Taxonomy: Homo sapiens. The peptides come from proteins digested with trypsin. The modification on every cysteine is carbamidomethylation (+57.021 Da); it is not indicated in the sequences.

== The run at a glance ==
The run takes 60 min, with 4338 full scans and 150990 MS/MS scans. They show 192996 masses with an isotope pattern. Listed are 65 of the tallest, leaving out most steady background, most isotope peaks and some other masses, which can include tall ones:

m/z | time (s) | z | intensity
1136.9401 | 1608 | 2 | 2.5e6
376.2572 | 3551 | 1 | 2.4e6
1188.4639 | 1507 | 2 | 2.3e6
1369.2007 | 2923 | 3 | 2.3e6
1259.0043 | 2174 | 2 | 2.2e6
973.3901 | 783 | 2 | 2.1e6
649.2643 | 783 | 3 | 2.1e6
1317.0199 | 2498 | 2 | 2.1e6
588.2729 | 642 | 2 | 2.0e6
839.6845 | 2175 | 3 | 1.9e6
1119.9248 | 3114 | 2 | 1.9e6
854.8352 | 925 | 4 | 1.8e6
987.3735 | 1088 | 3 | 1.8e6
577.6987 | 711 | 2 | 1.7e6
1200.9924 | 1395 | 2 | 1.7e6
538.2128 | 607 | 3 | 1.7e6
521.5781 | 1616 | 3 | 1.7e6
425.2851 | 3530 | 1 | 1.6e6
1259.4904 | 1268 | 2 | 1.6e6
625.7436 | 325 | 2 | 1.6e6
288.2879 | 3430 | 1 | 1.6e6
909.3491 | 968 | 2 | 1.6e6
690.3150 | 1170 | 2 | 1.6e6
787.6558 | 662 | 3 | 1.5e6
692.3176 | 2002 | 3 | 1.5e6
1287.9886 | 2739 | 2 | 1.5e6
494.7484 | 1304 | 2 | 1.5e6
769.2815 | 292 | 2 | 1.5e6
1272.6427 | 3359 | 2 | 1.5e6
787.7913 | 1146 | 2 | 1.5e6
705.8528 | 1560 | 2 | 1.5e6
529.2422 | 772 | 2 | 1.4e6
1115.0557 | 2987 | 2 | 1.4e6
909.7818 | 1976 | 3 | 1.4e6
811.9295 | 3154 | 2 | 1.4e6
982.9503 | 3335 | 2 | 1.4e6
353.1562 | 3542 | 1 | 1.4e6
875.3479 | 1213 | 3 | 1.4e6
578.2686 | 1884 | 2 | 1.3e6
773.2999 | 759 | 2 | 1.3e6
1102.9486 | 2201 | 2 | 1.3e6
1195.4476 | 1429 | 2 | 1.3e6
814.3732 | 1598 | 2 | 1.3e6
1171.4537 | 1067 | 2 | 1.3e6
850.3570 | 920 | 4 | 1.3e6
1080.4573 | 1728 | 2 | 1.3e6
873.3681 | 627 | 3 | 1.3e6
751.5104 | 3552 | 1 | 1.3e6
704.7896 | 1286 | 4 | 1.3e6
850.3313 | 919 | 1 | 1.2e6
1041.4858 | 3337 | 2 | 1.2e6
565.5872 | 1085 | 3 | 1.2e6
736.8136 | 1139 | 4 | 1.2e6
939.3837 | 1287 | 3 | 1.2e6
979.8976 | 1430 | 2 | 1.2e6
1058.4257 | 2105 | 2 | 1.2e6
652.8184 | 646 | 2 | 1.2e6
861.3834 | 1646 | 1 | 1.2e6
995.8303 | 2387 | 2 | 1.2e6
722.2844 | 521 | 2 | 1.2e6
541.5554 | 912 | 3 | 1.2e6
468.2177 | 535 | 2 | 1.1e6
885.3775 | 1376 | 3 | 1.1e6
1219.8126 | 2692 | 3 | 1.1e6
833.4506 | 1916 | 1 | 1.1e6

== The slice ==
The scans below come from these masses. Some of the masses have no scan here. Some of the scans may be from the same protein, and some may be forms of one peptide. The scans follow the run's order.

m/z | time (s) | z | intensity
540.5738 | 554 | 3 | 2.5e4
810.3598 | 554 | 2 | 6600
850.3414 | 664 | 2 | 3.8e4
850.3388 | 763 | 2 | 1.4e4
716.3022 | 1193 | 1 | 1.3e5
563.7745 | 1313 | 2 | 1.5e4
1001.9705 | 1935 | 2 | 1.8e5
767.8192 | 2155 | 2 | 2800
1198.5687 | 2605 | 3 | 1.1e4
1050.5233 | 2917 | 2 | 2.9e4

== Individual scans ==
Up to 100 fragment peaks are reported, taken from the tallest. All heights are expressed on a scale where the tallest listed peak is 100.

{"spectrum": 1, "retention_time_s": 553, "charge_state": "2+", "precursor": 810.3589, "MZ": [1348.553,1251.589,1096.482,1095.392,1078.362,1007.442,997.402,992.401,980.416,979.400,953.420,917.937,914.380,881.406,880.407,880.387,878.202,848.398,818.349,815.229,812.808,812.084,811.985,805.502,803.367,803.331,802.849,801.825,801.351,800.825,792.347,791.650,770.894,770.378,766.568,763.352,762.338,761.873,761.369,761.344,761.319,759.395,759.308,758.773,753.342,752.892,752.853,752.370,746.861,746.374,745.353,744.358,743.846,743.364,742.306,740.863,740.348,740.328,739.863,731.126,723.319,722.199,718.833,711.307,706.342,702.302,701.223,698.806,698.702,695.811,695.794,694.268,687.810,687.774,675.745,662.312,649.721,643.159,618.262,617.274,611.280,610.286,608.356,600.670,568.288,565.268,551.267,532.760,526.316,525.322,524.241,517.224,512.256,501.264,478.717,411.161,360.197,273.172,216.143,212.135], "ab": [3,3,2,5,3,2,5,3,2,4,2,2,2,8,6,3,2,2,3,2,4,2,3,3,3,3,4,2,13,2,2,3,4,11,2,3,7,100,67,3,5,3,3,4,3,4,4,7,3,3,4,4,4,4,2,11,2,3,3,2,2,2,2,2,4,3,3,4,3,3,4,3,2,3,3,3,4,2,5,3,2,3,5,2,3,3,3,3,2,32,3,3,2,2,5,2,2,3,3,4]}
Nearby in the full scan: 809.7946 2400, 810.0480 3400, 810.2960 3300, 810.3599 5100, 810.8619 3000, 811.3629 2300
Leading candidate: LSGEHSESST[Phospho]PRPR, probability 98%
Protein: Pogo transposable element with ZNF domain (POGZ, Q7Z3K3)
Annotation: precursor-H3PO4^2 iso1 761.873; precursor-H3PO4^2 761.369; y4 525.322; precursor-H2O^2 801.351; y7 880.407; b10 1095.392; y5-H3PO4 608.356; y5 706.342; b7 740.328; y10^2 617.274; y10-H3PO4^2 568.288; b12 1348.553; y8-NH3 992.401; b5 524.241; b13^2 723.319; y9 1096.482; b9 914.380; b6 611.280; internal SGEH 411.161

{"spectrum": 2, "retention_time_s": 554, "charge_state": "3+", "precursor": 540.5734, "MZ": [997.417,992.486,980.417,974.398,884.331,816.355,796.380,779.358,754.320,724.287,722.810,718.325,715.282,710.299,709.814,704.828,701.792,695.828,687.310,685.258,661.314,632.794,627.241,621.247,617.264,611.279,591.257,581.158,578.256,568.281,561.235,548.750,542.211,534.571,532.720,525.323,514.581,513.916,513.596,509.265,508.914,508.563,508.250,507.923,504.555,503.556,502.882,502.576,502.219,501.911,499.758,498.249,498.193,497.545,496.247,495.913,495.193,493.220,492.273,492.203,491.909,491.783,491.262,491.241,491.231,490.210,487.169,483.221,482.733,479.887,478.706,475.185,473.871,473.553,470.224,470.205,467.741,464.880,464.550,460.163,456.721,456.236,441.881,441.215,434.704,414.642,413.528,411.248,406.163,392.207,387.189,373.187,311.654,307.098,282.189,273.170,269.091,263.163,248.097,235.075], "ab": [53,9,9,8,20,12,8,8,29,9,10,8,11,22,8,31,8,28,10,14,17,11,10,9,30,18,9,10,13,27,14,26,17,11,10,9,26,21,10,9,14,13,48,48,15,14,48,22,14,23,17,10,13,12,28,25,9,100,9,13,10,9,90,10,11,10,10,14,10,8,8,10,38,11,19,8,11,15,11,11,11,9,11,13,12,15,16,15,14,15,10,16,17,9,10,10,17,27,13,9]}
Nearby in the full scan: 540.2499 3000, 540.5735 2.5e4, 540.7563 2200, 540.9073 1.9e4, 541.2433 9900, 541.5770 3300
Leading candidate: LSGEHSESST[Phospho]PRPR, probability 50% or LSGEHSES[Phospho]STPRPR, probability 25% or LSGEHSESS[Phospho]TPRPR, probability 20%
Protein: Pogo transposable element with ZNF domain (POGZ, Q7Z3K3)
Annotation for the first candidate: b10-H3PO4 997.417; precursor-H3PO4^3 507.923; y13^3 502.882; y12^3 473.871; y13-H3PO4^2 704.828; y10^2 617.264; y4^2 263.163; y10-H3PO4^2 568.281; y9^2 548.750; y12^2 710.299; b6 611.279; y12-H3PO4^2 661.314; y9-H3PO4^2 499.758; y3-NH3 411.248; y11-H3PO4^2 632.794; precursor-H2O^3 534.571; b4 387.189; y4 525.323; y8-H3PO4^2 456.236; y12-NH3^2 701.792

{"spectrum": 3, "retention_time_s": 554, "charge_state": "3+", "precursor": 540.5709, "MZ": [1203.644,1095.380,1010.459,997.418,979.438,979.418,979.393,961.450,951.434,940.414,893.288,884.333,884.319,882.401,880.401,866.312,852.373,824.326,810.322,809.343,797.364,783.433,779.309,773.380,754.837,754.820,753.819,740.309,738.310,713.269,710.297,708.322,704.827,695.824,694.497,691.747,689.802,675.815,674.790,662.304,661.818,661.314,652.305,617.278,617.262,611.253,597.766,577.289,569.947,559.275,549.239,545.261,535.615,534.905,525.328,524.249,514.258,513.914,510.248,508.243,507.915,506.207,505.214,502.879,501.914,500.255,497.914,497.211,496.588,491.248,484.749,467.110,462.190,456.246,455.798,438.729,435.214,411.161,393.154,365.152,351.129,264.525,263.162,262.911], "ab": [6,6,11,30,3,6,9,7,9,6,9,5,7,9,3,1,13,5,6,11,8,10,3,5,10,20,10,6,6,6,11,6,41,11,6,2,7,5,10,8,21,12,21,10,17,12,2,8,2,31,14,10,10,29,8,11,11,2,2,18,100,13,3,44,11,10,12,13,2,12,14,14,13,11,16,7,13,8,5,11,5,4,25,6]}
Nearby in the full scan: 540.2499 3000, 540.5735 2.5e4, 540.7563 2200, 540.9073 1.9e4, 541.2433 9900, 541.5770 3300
The same neutral mass as scan 1, at another charge and at about the same time. Shared peaks include scan 1's b5, b10, y4, y7 and y10^2.
Leading candidate: LSGEHSESST[Phospho]PRPR, probability 65% or LSGEHSESS[Phospho]TPRPR, probability 25% or LSGEHSES[Phospho]STPRPR, probability 10%
Protein: Pogo transposable element with ZNF domain (POGZ, Q7Z3K3)
Annotation for the first candidate: precursor-H3PO4^3 507.915; y13^3 502.879; y13-H3PO4^2 704.827; b10-H3PO4 997.418; precursor-NH3^3 534.905; y4^2 263.162; y12-H3PO4^2 661.314; b5 524.249; b8-H2O 809.343; y8-H3PO4^2 456.246; y12^2 710.297; b12^2 674.790; y13^2 753.819; y10^2 617.278; internal SGEH 411.161; y4 525.328; b7 740.309; b10 1095.380; y7 880.401

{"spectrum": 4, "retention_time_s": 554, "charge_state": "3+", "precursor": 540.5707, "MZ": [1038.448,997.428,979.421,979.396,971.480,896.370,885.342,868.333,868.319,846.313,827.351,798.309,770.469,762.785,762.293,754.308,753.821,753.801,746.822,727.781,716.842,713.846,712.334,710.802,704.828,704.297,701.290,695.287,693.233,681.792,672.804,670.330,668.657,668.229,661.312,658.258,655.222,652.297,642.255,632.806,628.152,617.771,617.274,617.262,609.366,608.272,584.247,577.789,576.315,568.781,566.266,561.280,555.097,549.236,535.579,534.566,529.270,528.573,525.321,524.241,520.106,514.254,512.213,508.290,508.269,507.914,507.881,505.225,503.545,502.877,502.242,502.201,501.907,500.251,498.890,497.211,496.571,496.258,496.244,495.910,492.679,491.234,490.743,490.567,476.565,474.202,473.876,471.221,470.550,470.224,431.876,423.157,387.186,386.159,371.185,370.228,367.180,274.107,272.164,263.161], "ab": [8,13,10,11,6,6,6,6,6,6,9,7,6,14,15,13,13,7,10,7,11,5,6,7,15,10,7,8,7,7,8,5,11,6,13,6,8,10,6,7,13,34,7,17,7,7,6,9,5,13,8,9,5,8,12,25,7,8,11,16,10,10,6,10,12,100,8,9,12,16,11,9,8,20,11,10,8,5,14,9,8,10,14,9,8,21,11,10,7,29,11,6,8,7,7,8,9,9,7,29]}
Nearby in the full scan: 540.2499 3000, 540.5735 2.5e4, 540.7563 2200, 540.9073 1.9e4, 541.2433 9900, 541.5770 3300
Same neutral mass as scan 1, at another charge and at about the same time. Shared peaks include scan 1's b5, y4 and y10^2.
Leading candidate: LSGEHSESST[Phospho]PRPR, probability 65% or LSGEHSESS[Phospho]TPRPR, probability 25% or LSGEHSES[Phospho]STPRPR, probability 5%
Protein: Pogo transposable element with ZNF domain (POGZ, Q7Z3K3)
Annotation for the first candidate: precursor-H3PO4^3 507.914; y4^2 263.161; precursor-H2O^3 534.566; b5 524.241; y13-H3PO4^2 704.828; b10-H3PO4 997.428; y12-H3PO4^2 661.312; y13^2 753.821; y4 525.321; y4-NH3 508.290; b8 827.351; y8^2 505.225; b4 387.186; y10^2 617.274; y12-H2O^2 701.290; y10-H2O^2 608.272; y11-H3PO4^2 632.806; y11^2 681.792; b9-H2O 896.370

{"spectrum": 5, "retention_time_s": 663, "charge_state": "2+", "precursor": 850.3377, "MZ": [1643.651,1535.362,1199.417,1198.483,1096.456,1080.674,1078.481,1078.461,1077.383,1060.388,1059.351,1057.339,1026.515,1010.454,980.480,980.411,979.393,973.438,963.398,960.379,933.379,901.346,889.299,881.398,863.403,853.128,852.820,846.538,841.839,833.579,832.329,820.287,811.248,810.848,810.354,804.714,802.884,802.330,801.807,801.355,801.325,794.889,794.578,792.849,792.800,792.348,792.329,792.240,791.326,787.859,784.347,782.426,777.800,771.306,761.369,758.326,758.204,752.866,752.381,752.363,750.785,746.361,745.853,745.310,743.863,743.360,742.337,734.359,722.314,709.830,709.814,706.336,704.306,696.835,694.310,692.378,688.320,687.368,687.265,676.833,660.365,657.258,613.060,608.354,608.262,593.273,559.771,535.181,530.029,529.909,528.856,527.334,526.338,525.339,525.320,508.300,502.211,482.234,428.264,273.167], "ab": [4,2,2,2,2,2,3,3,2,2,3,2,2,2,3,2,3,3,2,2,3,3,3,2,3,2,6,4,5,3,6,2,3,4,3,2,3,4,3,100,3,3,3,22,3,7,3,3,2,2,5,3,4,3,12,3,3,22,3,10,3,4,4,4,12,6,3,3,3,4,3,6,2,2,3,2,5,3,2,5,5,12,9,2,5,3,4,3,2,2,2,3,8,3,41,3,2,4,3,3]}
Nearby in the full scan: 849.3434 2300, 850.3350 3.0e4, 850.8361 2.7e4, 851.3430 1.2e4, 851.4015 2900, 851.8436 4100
Compared with scan 1, this peptide measures about 79.96 Da heavier. The peaks in common include that scan's y4 and y5. Shifted by that mass, divided by the ion's charge: that scan's b7 to 820.287, y10^2 to 657.258.
Leading candidate: LSGEHS[Phospho]ESST[Phospho]PRPR, probability 80% or LSGEHS[Phospho]ES[Phospho]STPRPR, probability 10%
Protein: Pogo transposable element with ZNF domain (POGZ, Q7Z3K3)
Annotation for the first candidate: precursor-H3PO4^2 801.355; y4 525.320; y10^2 657.258; y5 706.336; precursor-NH3^2 841.839; y10-H3PO4^2 608.262; y5-H2O 688.320; y9-H3PO4 1078.461; b7-H3PO4 722.314; y4-NH3 508.300; y3 428.264; b8-H2O 889.299; b6-H3PO4 593.273; y7-H3PO4 782.426; b7 820.287; y5-H3PO4 608.354; b10-H3PO4 1077.383

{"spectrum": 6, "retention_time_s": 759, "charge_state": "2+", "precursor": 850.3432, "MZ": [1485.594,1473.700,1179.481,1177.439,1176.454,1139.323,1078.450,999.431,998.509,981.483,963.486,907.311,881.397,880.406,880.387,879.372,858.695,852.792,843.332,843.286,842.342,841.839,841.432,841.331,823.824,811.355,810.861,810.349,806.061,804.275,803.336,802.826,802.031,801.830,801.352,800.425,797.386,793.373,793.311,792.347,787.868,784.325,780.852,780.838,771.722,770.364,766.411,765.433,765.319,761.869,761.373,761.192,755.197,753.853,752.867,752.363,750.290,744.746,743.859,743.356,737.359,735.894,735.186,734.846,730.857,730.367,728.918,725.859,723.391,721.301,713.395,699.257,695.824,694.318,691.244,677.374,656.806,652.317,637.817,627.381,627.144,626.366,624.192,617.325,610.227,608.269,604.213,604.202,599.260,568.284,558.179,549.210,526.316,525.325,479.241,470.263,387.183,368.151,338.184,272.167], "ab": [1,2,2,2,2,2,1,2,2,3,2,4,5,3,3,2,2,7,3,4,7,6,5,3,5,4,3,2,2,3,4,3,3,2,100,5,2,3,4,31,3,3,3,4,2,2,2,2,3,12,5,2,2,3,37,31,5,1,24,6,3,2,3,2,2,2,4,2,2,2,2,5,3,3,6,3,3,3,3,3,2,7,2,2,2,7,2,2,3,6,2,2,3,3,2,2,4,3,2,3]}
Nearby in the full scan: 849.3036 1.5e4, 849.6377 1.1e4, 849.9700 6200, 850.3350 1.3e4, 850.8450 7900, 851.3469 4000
Leading candidate: LSGEHS[Phospho]ESS[Phospho]TPRPR, probability 45% or LS[Phospho]GEHSESS[Phospho]TPRPR, probability 15% or LSGEHS[Phospho]ESST[Phospho]PRPR, probability 15% or LSGEHS[Phospho]ES[Phospho]STPRPR, probability 5%
Protein: Pogo transposable element with ZNF domain (POGZ, Q7Z3K3)
Annotation for the first candidate: precursor-H3PO4^2 801.352; precursor-NH3^2 iso1 842.342; y5 626.366; y10-H3PO4^2 608.269; precursor-NH3^2 841.839; b6 691.244; y12^2 750.290; b8 907.311; b4 387.183; y2 272.167; precursor-H2O^2 841.331; y6 793.373; y4 525.325; y7 880.406; y9 1176.454; y9-H3PO4 1078.450

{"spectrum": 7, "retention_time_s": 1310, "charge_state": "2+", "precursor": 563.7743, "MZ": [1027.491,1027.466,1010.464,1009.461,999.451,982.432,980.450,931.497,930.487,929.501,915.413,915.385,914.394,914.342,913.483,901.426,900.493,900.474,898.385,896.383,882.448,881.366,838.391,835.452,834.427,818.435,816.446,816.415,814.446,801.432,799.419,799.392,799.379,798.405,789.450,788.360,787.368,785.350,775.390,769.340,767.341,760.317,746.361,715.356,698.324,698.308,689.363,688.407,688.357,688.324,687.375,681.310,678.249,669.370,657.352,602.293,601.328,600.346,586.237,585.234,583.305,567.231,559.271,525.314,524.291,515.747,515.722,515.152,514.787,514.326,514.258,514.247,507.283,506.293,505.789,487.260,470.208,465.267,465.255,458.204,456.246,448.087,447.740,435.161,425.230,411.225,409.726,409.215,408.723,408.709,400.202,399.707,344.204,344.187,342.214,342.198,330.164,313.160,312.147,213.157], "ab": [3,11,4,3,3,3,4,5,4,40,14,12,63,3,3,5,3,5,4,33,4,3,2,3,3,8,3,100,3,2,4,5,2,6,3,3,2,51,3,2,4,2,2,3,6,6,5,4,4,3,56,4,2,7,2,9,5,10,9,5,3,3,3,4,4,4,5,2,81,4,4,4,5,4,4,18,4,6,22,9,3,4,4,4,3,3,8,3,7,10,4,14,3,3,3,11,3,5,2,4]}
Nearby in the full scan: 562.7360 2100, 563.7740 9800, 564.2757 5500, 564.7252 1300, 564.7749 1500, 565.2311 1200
Leading candidate: VLESLDRS[Phospho]K, probability 99%
Protein: BRI3-binding protein (BRI3BP, Q8WY22)
Annotation: y7-H3PO4 816.415; precursor-H3PO4^2 514.787; y7 914.394; y6-H3PO4 687.375; y6 785.350; y8-H3PO4 929.501; y7-H2O 896.383; y8-H3PO4^2 465.255; y4-H3PO4 487.260; b3 342.198; y7-H3PO4^2 408.709; y5-H3PO4 600.346; y5 698.324; y4 585.234; b2 213.157; y5-NH3 681.310; b8 980.450; y8-NH3 1010.464; y6-H2O 767.341; y8^2 514.247; y3 470.208; internal LES 330.164; b4-H2O 411.225; y6-H3PO4^2 344.187; y4-H2O 567.231; y8 1027.491; y8-H2O 1009.461; b6 657.352

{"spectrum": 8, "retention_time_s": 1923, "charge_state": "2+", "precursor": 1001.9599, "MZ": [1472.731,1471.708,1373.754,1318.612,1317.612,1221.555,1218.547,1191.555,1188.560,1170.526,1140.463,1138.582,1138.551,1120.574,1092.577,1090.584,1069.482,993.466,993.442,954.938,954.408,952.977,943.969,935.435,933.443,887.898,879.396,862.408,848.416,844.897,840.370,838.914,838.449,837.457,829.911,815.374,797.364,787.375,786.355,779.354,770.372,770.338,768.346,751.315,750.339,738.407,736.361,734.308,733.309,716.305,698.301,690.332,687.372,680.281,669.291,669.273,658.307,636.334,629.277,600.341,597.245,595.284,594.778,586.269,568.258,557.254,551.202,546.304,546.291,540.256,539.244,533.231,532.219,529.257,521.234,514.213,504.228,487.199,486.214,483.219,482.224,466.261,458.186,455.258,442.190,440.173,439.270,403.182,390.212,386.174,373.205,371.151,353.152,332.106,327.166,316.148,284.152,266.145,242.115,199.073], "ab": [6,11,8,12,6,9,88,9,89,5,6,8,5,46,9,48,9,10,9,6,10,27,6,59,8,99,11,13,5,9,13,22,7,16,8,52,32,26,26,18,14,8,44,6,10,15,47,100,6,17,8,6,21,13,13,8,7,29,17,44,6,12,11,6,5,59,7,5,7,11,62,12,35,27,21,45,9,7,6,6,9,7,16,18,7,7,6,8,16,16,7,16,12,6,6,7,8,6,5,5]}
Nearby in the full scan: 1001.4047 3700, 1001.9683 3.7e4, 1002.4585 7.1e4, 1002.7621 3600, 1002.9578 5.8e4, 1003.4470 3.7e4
Leading candidate: SLDSEPSVPSAAKPPS[Phospho]PEK, probability 99%
Protein: Pogo transposable element with ZNF domain (POGZ, Q7Z3K3)
Annotation: y6 734.308; y11 1188.560; b8 815.374; y11-H3PO4 1090.584; y14^2 736.361; b5-H2O 514.213; b5 532.219; b8-H2O 797.364; y6-H3PO4 636.334; precursor-H3PO4^2 952.977; a8 787.375; y14-H3PO4^2 687.372; internal PSAAK 455.258; b6 629.277; b7 716.305; y7 862.408; y11^2 iso1 595.284; y11^2 594.778; y14 1471.708; precursor-NH3^2 993.466; a5 504.228; y14-H3PO4 1373.754; b4 403.182; y8 933.443; b7-H2O 698.301; b3 316.148; y3 373.205; internal PSAA 327.166; internal DSE 332.106; y11-NH3^2 586.269

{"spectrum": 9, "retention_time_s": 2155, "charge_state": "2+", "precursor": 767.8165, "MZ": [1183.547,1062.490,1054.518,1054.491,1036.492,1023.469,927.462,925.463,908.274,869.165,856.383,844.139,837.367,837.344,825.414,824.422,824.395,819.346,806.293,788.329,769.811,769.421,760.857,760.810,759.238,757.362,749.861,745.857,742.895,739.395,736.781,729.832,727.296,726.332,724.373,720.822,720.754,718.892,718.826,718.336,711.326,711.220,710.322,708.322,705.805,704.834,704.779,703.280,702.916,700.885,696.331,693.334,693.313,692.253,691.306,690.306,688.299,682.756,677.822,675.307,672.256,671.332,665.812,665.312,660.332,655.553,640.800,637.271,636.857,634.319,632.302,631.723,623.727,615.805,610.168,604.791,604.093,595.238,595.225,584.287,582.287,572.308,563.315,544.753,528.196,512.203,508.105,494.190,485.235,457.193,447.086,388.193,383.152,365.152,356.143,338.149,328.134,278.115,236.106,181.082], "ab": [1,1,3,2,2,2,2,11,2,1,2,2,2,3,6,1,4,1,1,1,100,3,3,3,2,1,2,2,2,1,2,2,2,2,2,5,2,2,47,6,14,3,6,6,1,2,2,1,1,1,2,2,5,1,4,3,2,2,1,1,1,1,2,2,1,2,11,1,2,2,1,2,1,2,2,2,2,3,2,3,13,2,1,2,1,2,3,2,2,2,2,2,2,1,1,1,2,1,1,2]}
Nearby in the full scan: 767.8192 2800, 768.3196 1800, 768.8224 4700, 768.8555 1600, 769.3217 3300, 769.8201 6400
Leading candidate: SS[Phospho]PEETIEPESLH, probability 65% or S[Phospho]SPEETIEPESLH, probability 30%
Protein: Pogo transposable element with ZNF domain (POGZ, Q7Z3K3)
Annotation for the first candidate: precursor-H3PO4^2 718.826; y6 711.326; y5 582.287; y11^2 640.800; y8 925.463; y6-H2O 693.313; y9 1054.518; b6 711.220; b5-H3PO4 512.203; b5 610.168; b7-H3PO4 726.332; y4 485.235; internal PEET 457.193; y9-H2O 1036.492; b4-H3PO4 383.152; y7 824.422; y12-H3PO4^2 675.307; y10 1183.547; internal PEE 356.143; b7-H2O 806.293

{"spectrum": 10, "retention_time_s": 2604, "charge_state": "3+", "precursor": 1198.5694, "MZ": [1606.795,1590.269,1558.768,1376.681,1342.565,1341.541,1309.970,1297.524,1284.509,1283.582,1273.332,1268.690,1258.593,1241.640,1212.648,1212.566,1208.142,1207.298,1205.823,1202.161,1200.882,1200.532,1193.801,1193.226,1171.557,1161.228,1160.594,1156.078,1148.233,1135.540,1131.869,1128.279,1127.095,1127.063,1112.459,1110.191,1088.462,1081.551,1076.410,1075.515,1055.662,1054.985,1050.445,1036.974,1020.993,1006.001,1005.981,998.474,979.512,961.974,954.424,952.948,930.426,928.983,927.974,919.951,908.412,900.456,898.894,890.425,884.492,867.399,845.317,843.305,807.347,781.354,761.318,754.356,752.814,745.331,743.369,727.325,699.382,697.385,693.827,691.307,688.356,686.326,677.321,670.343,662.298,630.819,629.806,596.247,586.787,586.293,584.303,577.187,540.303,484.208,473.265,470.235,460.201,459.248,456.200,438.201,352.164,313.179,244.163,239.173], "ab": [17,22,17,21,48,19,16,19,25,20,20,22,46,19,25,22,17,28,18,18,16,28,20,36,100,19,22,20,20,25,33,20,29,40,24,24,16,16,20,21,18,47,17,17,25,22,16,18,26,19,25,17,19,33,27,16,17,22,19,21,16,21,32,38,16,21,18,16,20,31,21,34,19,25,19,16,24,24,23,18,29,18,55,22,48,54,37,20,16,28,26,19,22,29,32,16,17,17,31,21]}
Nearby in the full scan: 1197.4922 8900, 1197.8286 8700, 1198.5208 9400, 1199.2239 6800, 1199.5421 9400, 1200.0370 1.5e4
Leading candidate: S[Phospho]TPSTSTTPTATQPTSLGQLAVQSPGQSNQTTNPK, probability 40% or STPSTSTT[Phospho]PTATQPTSLGQLAVQSPGQSNQTTNPK, probability 20% or ST[Phospho]PSTSTTPTATQPTSLGQLAVQSPGQSNQTTNPK, probability 5% or STPS[Phospho]TSTTPTATQPTSLGQLAVQSPGQSNQTTNPK, probability 5%
Protein: Pogo transposable element with ZNF domain (POGZ, Q7Z3K3), if the peptide is right
Annotation for the first candidate: y11 1171.557; y12^2 629.806; y11^2 586.293; y12 1258.593; y22^2 1127.063; b8 843.305; internal PTSLGQ 584.303; b5-H3PO4 456.200; b8-H3PO4 745.331; y2 244.163; y4 459.248; internal PGQSN 484.208; y18^2 927.974; b11 1112.459; y6 688.356; y14^2 743.369; y13^2 693.827; y24^2 1241.640; b13 1341.541; y6-H2O 670.343

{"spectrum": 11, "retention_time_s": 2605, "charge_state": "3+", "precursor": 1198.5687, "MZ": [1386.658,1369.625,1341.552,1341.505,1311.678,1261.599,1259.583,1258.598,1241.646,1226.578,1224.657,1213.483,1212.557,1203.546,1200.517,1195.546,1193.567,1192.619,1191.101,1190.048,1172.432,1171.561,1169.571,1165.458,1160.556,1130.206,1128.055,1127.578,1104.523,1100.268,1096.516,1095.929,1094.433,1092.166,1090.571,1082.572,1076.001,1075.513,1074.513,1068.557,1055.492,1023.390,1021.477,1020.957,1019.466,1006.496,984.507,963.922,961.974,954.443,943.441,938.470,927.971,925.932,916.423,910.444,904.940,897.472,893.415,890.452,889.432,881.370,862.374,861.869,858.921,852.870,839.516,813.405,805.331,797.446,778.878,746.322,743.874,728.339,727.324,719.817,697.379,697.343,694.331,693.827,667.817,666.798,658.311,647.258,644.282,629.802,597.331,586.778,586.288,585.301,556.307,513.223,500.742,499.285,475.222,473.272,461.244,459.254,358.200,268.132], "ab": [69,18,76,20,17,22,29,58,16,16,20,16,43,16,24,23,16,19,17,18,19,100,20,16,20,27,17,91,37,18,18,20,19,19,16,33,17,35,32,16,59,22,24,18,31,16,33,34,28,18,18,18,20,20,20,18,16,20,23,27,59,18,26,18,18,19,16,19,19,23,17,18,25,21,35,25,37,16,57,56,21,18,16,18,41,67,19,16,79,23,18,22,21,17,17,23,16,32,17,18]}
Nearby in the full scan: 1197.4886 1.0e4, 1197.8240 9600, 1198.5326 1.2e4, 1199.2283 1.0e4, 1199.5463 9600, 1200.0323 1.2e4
Leading candidate: S[Phospho]TPSTSTTPTATQPTSLGQLAVQSPGQSNQTTNPK, probability 30% or STPSTS[Phospho]TTPTATQPTSLGQLAVQSPGQSNQTTNPK, probability 15% or ST[Phospho]PSTSTTPTATQPTSLGQLAVQSPGQSNQTTNPK, probability 10% or STPS[Phospho]TSTTPTATQPTSLGQLAVQSPGQSNQTTNPK, probability 10%
Protein: Pogo transposable element with ZNF domain (POGZ, Q7Z3K3), if the peptide is right
Annotation for the first candidate: y11 1171.561; y11^2 586.288; b13 1341.552; y13 1386.658; y12^2 629.802; y8 889.432; y12 1258.598; y13^2 iso1 694.331; y13^2 693.827; b7-H3PO4 644.282; y10 iso1 1075.513; y19^2 984.507; y10 1074.513; y4 459.254; y17-H2O^2 890.452; b10-H2O 1023.390; y9-NH3^2 500.742; y18^2 927.971; b11-H2O 1094.433; b3-H3PO4 268.132; y13-NH3 1369.625; b10-H3PO4 943.441; y23^2 1191.101; y15^2 778.878; b12 1213.483

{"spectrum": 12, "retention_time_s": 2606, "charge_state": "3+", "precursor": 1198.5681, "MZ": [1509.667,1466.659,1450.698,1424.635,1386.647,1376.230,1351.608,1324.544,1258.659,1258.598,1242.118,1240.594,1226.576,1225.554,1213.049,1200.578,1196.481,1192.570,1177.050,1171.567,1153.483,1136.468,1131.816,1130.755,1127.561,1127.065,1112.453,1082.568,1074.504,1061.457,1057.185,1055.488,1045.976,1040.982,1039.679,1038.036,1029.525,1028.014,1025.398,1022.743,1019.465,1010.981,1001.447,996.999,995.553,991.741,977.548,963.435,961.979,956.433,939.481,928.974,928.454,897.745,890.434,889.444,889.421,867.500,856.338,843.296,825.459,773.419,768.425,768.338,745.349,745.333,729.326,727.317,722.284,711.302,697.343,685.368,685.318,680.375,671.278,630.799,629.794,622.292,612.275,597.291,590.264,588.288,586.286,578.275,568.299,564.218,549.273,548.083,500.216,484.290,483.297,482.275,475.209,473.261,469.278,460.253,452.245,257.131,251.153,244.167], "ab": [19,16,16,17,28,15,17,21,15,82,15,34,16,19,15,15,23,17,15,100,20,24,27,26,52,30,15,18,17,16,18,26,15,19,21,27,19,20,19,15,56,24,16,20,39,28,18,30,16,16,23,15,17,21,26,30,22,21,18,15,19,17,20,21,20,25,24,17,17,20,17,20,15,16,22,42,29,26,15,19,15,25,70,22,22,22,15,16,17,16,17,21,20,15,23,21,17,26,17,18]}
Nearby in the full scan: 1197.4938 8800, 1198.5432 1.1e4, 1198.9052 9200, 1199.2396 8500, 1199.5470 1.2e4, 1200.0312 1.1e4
Leading candidate: S[Phospho]TPSTSTTPTATQPTSLGQLAVQSPGQSNQTTNPK, probability 55% or ST[Phospho]PSTSTTPTATQPTSLGQLAVQSPGQSNQTTNPK, probability 5% or STPSTS[Phospho]TTPTATQPTSLGQLAVQSPGQSNQTTNPK, probability 5% or STPS[Phospho]TSTTPTATQPTSLGQLAVQSPGQSNQTTNPK, probability 5%
Protein: Pogo transposable element with ZNF domain (POGZ, Q7Z3K3), if the peptide is right
Annotation for the first candidate: y11 1171.567; y12 1258.598; y11^2 586.286; y22^2 iso1 1127.561; y12-H2O 1240.594; y22^2 1127.065; y8 889.444; y12^2 629.794; y13 1386.647; y17-H2O^2 890.434; b8-H3PO4 745.333; b13-NH3 1324.544; y20^2 1028.014; y2 244.167; y10 1074.504; precursor-H2O^3 1192.570; b8 843.296; b11 1112.453; y13-NH3^2 685.318

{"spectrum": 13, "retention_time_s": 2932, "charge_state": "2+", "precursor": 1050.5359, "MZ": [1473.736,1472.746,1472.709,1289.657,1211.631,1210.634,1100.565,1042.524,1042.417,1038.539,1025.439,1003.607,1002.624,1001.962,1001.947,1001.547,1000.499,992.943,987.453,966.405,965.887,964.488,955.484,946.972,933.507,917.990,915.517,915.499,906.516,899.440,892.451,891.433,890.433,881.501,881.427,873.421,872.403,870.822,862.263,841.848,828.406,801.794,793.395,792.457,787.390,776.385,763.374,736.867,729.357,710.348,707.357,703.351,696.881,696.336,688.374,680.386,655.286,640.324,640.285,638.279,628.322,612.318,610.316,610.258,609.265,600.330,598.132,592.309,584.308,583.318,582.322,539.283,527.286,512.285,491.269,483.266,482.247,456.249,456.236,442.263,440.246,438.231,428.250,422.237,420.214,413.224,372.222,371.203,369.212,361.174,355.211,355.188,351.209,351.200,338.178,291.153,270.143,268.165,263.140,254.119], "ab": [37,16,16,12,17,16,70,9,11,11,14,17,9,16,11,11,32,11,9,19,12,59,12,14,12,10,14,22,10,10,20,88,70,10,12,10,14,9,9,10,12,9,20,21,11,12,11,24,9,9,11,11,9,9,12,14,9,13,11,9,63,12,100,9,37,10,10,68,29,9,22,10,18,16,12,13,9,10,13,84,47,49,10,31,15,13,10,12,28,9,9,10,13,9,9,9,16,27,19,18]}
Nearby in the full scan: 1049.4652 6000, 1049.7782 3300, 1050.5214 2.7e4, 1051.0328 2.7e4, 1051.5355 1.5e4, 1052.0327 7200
Leading candidate: TAPVASTPSSTPIPALS[Phospho]PPTK, probability 99%
Protein: Pogo transposable element with ZNF domain (POGZ, Q7Z3K3)
Annotation: b7-H2O 610.316; y4 442.263; y8 890.433; y10 1100.565; y11-H2O^2 592.309; b7 628.322; y19^2 964.488; b5 440.246; y5 609.265; b11 1000.499; b5-H2O 422.237; b4 369.212; internal APV 268.165; y14^2 736.867; y19-H3PO4^2 915.499; y8-H3PO4 792.457; y7 793.395; b6 527.286; b13 iso1 1211.631; b13 1210.634; b3 270.143; y14 1472.746; b14-H2O 1289.657; y19-H2O^2 955.484; b10-H2O 881.427; precursor-H3PO4^2 1001.547; b8-H2O 707.357; y15^2 787.390; a7 600.330; b10 899.440; y8-NH3 873.421; b4-H2O 351.200

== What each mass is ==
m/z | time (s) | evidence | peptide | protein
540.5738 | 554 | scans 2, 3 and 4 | LSGEHSESST[Phospho]PRPR (site uncertain) | POGZ
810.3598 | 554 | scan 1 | LSGEHSESST[Phospho]PRPR | POGZ
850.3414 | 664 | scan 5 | LSGEHS[Phospho]ESST[Phospho]PRPR (site uncertain) | POGZ
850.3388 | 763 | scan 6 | LSGEHS[Phospho]ESS[Phospho]TPRPR (site uncertain) | POGZ
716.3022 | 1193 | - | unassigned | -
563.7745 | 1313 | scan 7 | VLESLDRS[Phospho]K | BRI3BP
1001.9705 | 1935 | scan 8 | SLDSEPSVPSAAKPPS[Phospho]PEK | POGZ
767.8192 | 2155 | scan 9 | SS[Phospho]PEETIEPESLH (site uncertain) | POGZ
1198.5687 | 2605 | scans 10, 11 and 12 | S[Phospho]TPSTSTTPTATQPTSLGQLAVQSPGQSNQTTNPK (uncertain) | POGZ, if the peptide is right
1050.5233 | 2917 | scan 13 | TAPVASTPSSTPIPALS[Phospho]PPTK | POGZ

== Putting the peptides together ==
- Scans 1, 2, 3, 4, 5, 6, 8, 9 and 13: 4 peptides of Pogo transposable element with ZNF domain (POGZ, Q7Z3K3). These scans cover residues 410-449 and 1359-1385 of its 1410 residues. Scans 10, 11 and 12 may belong here too.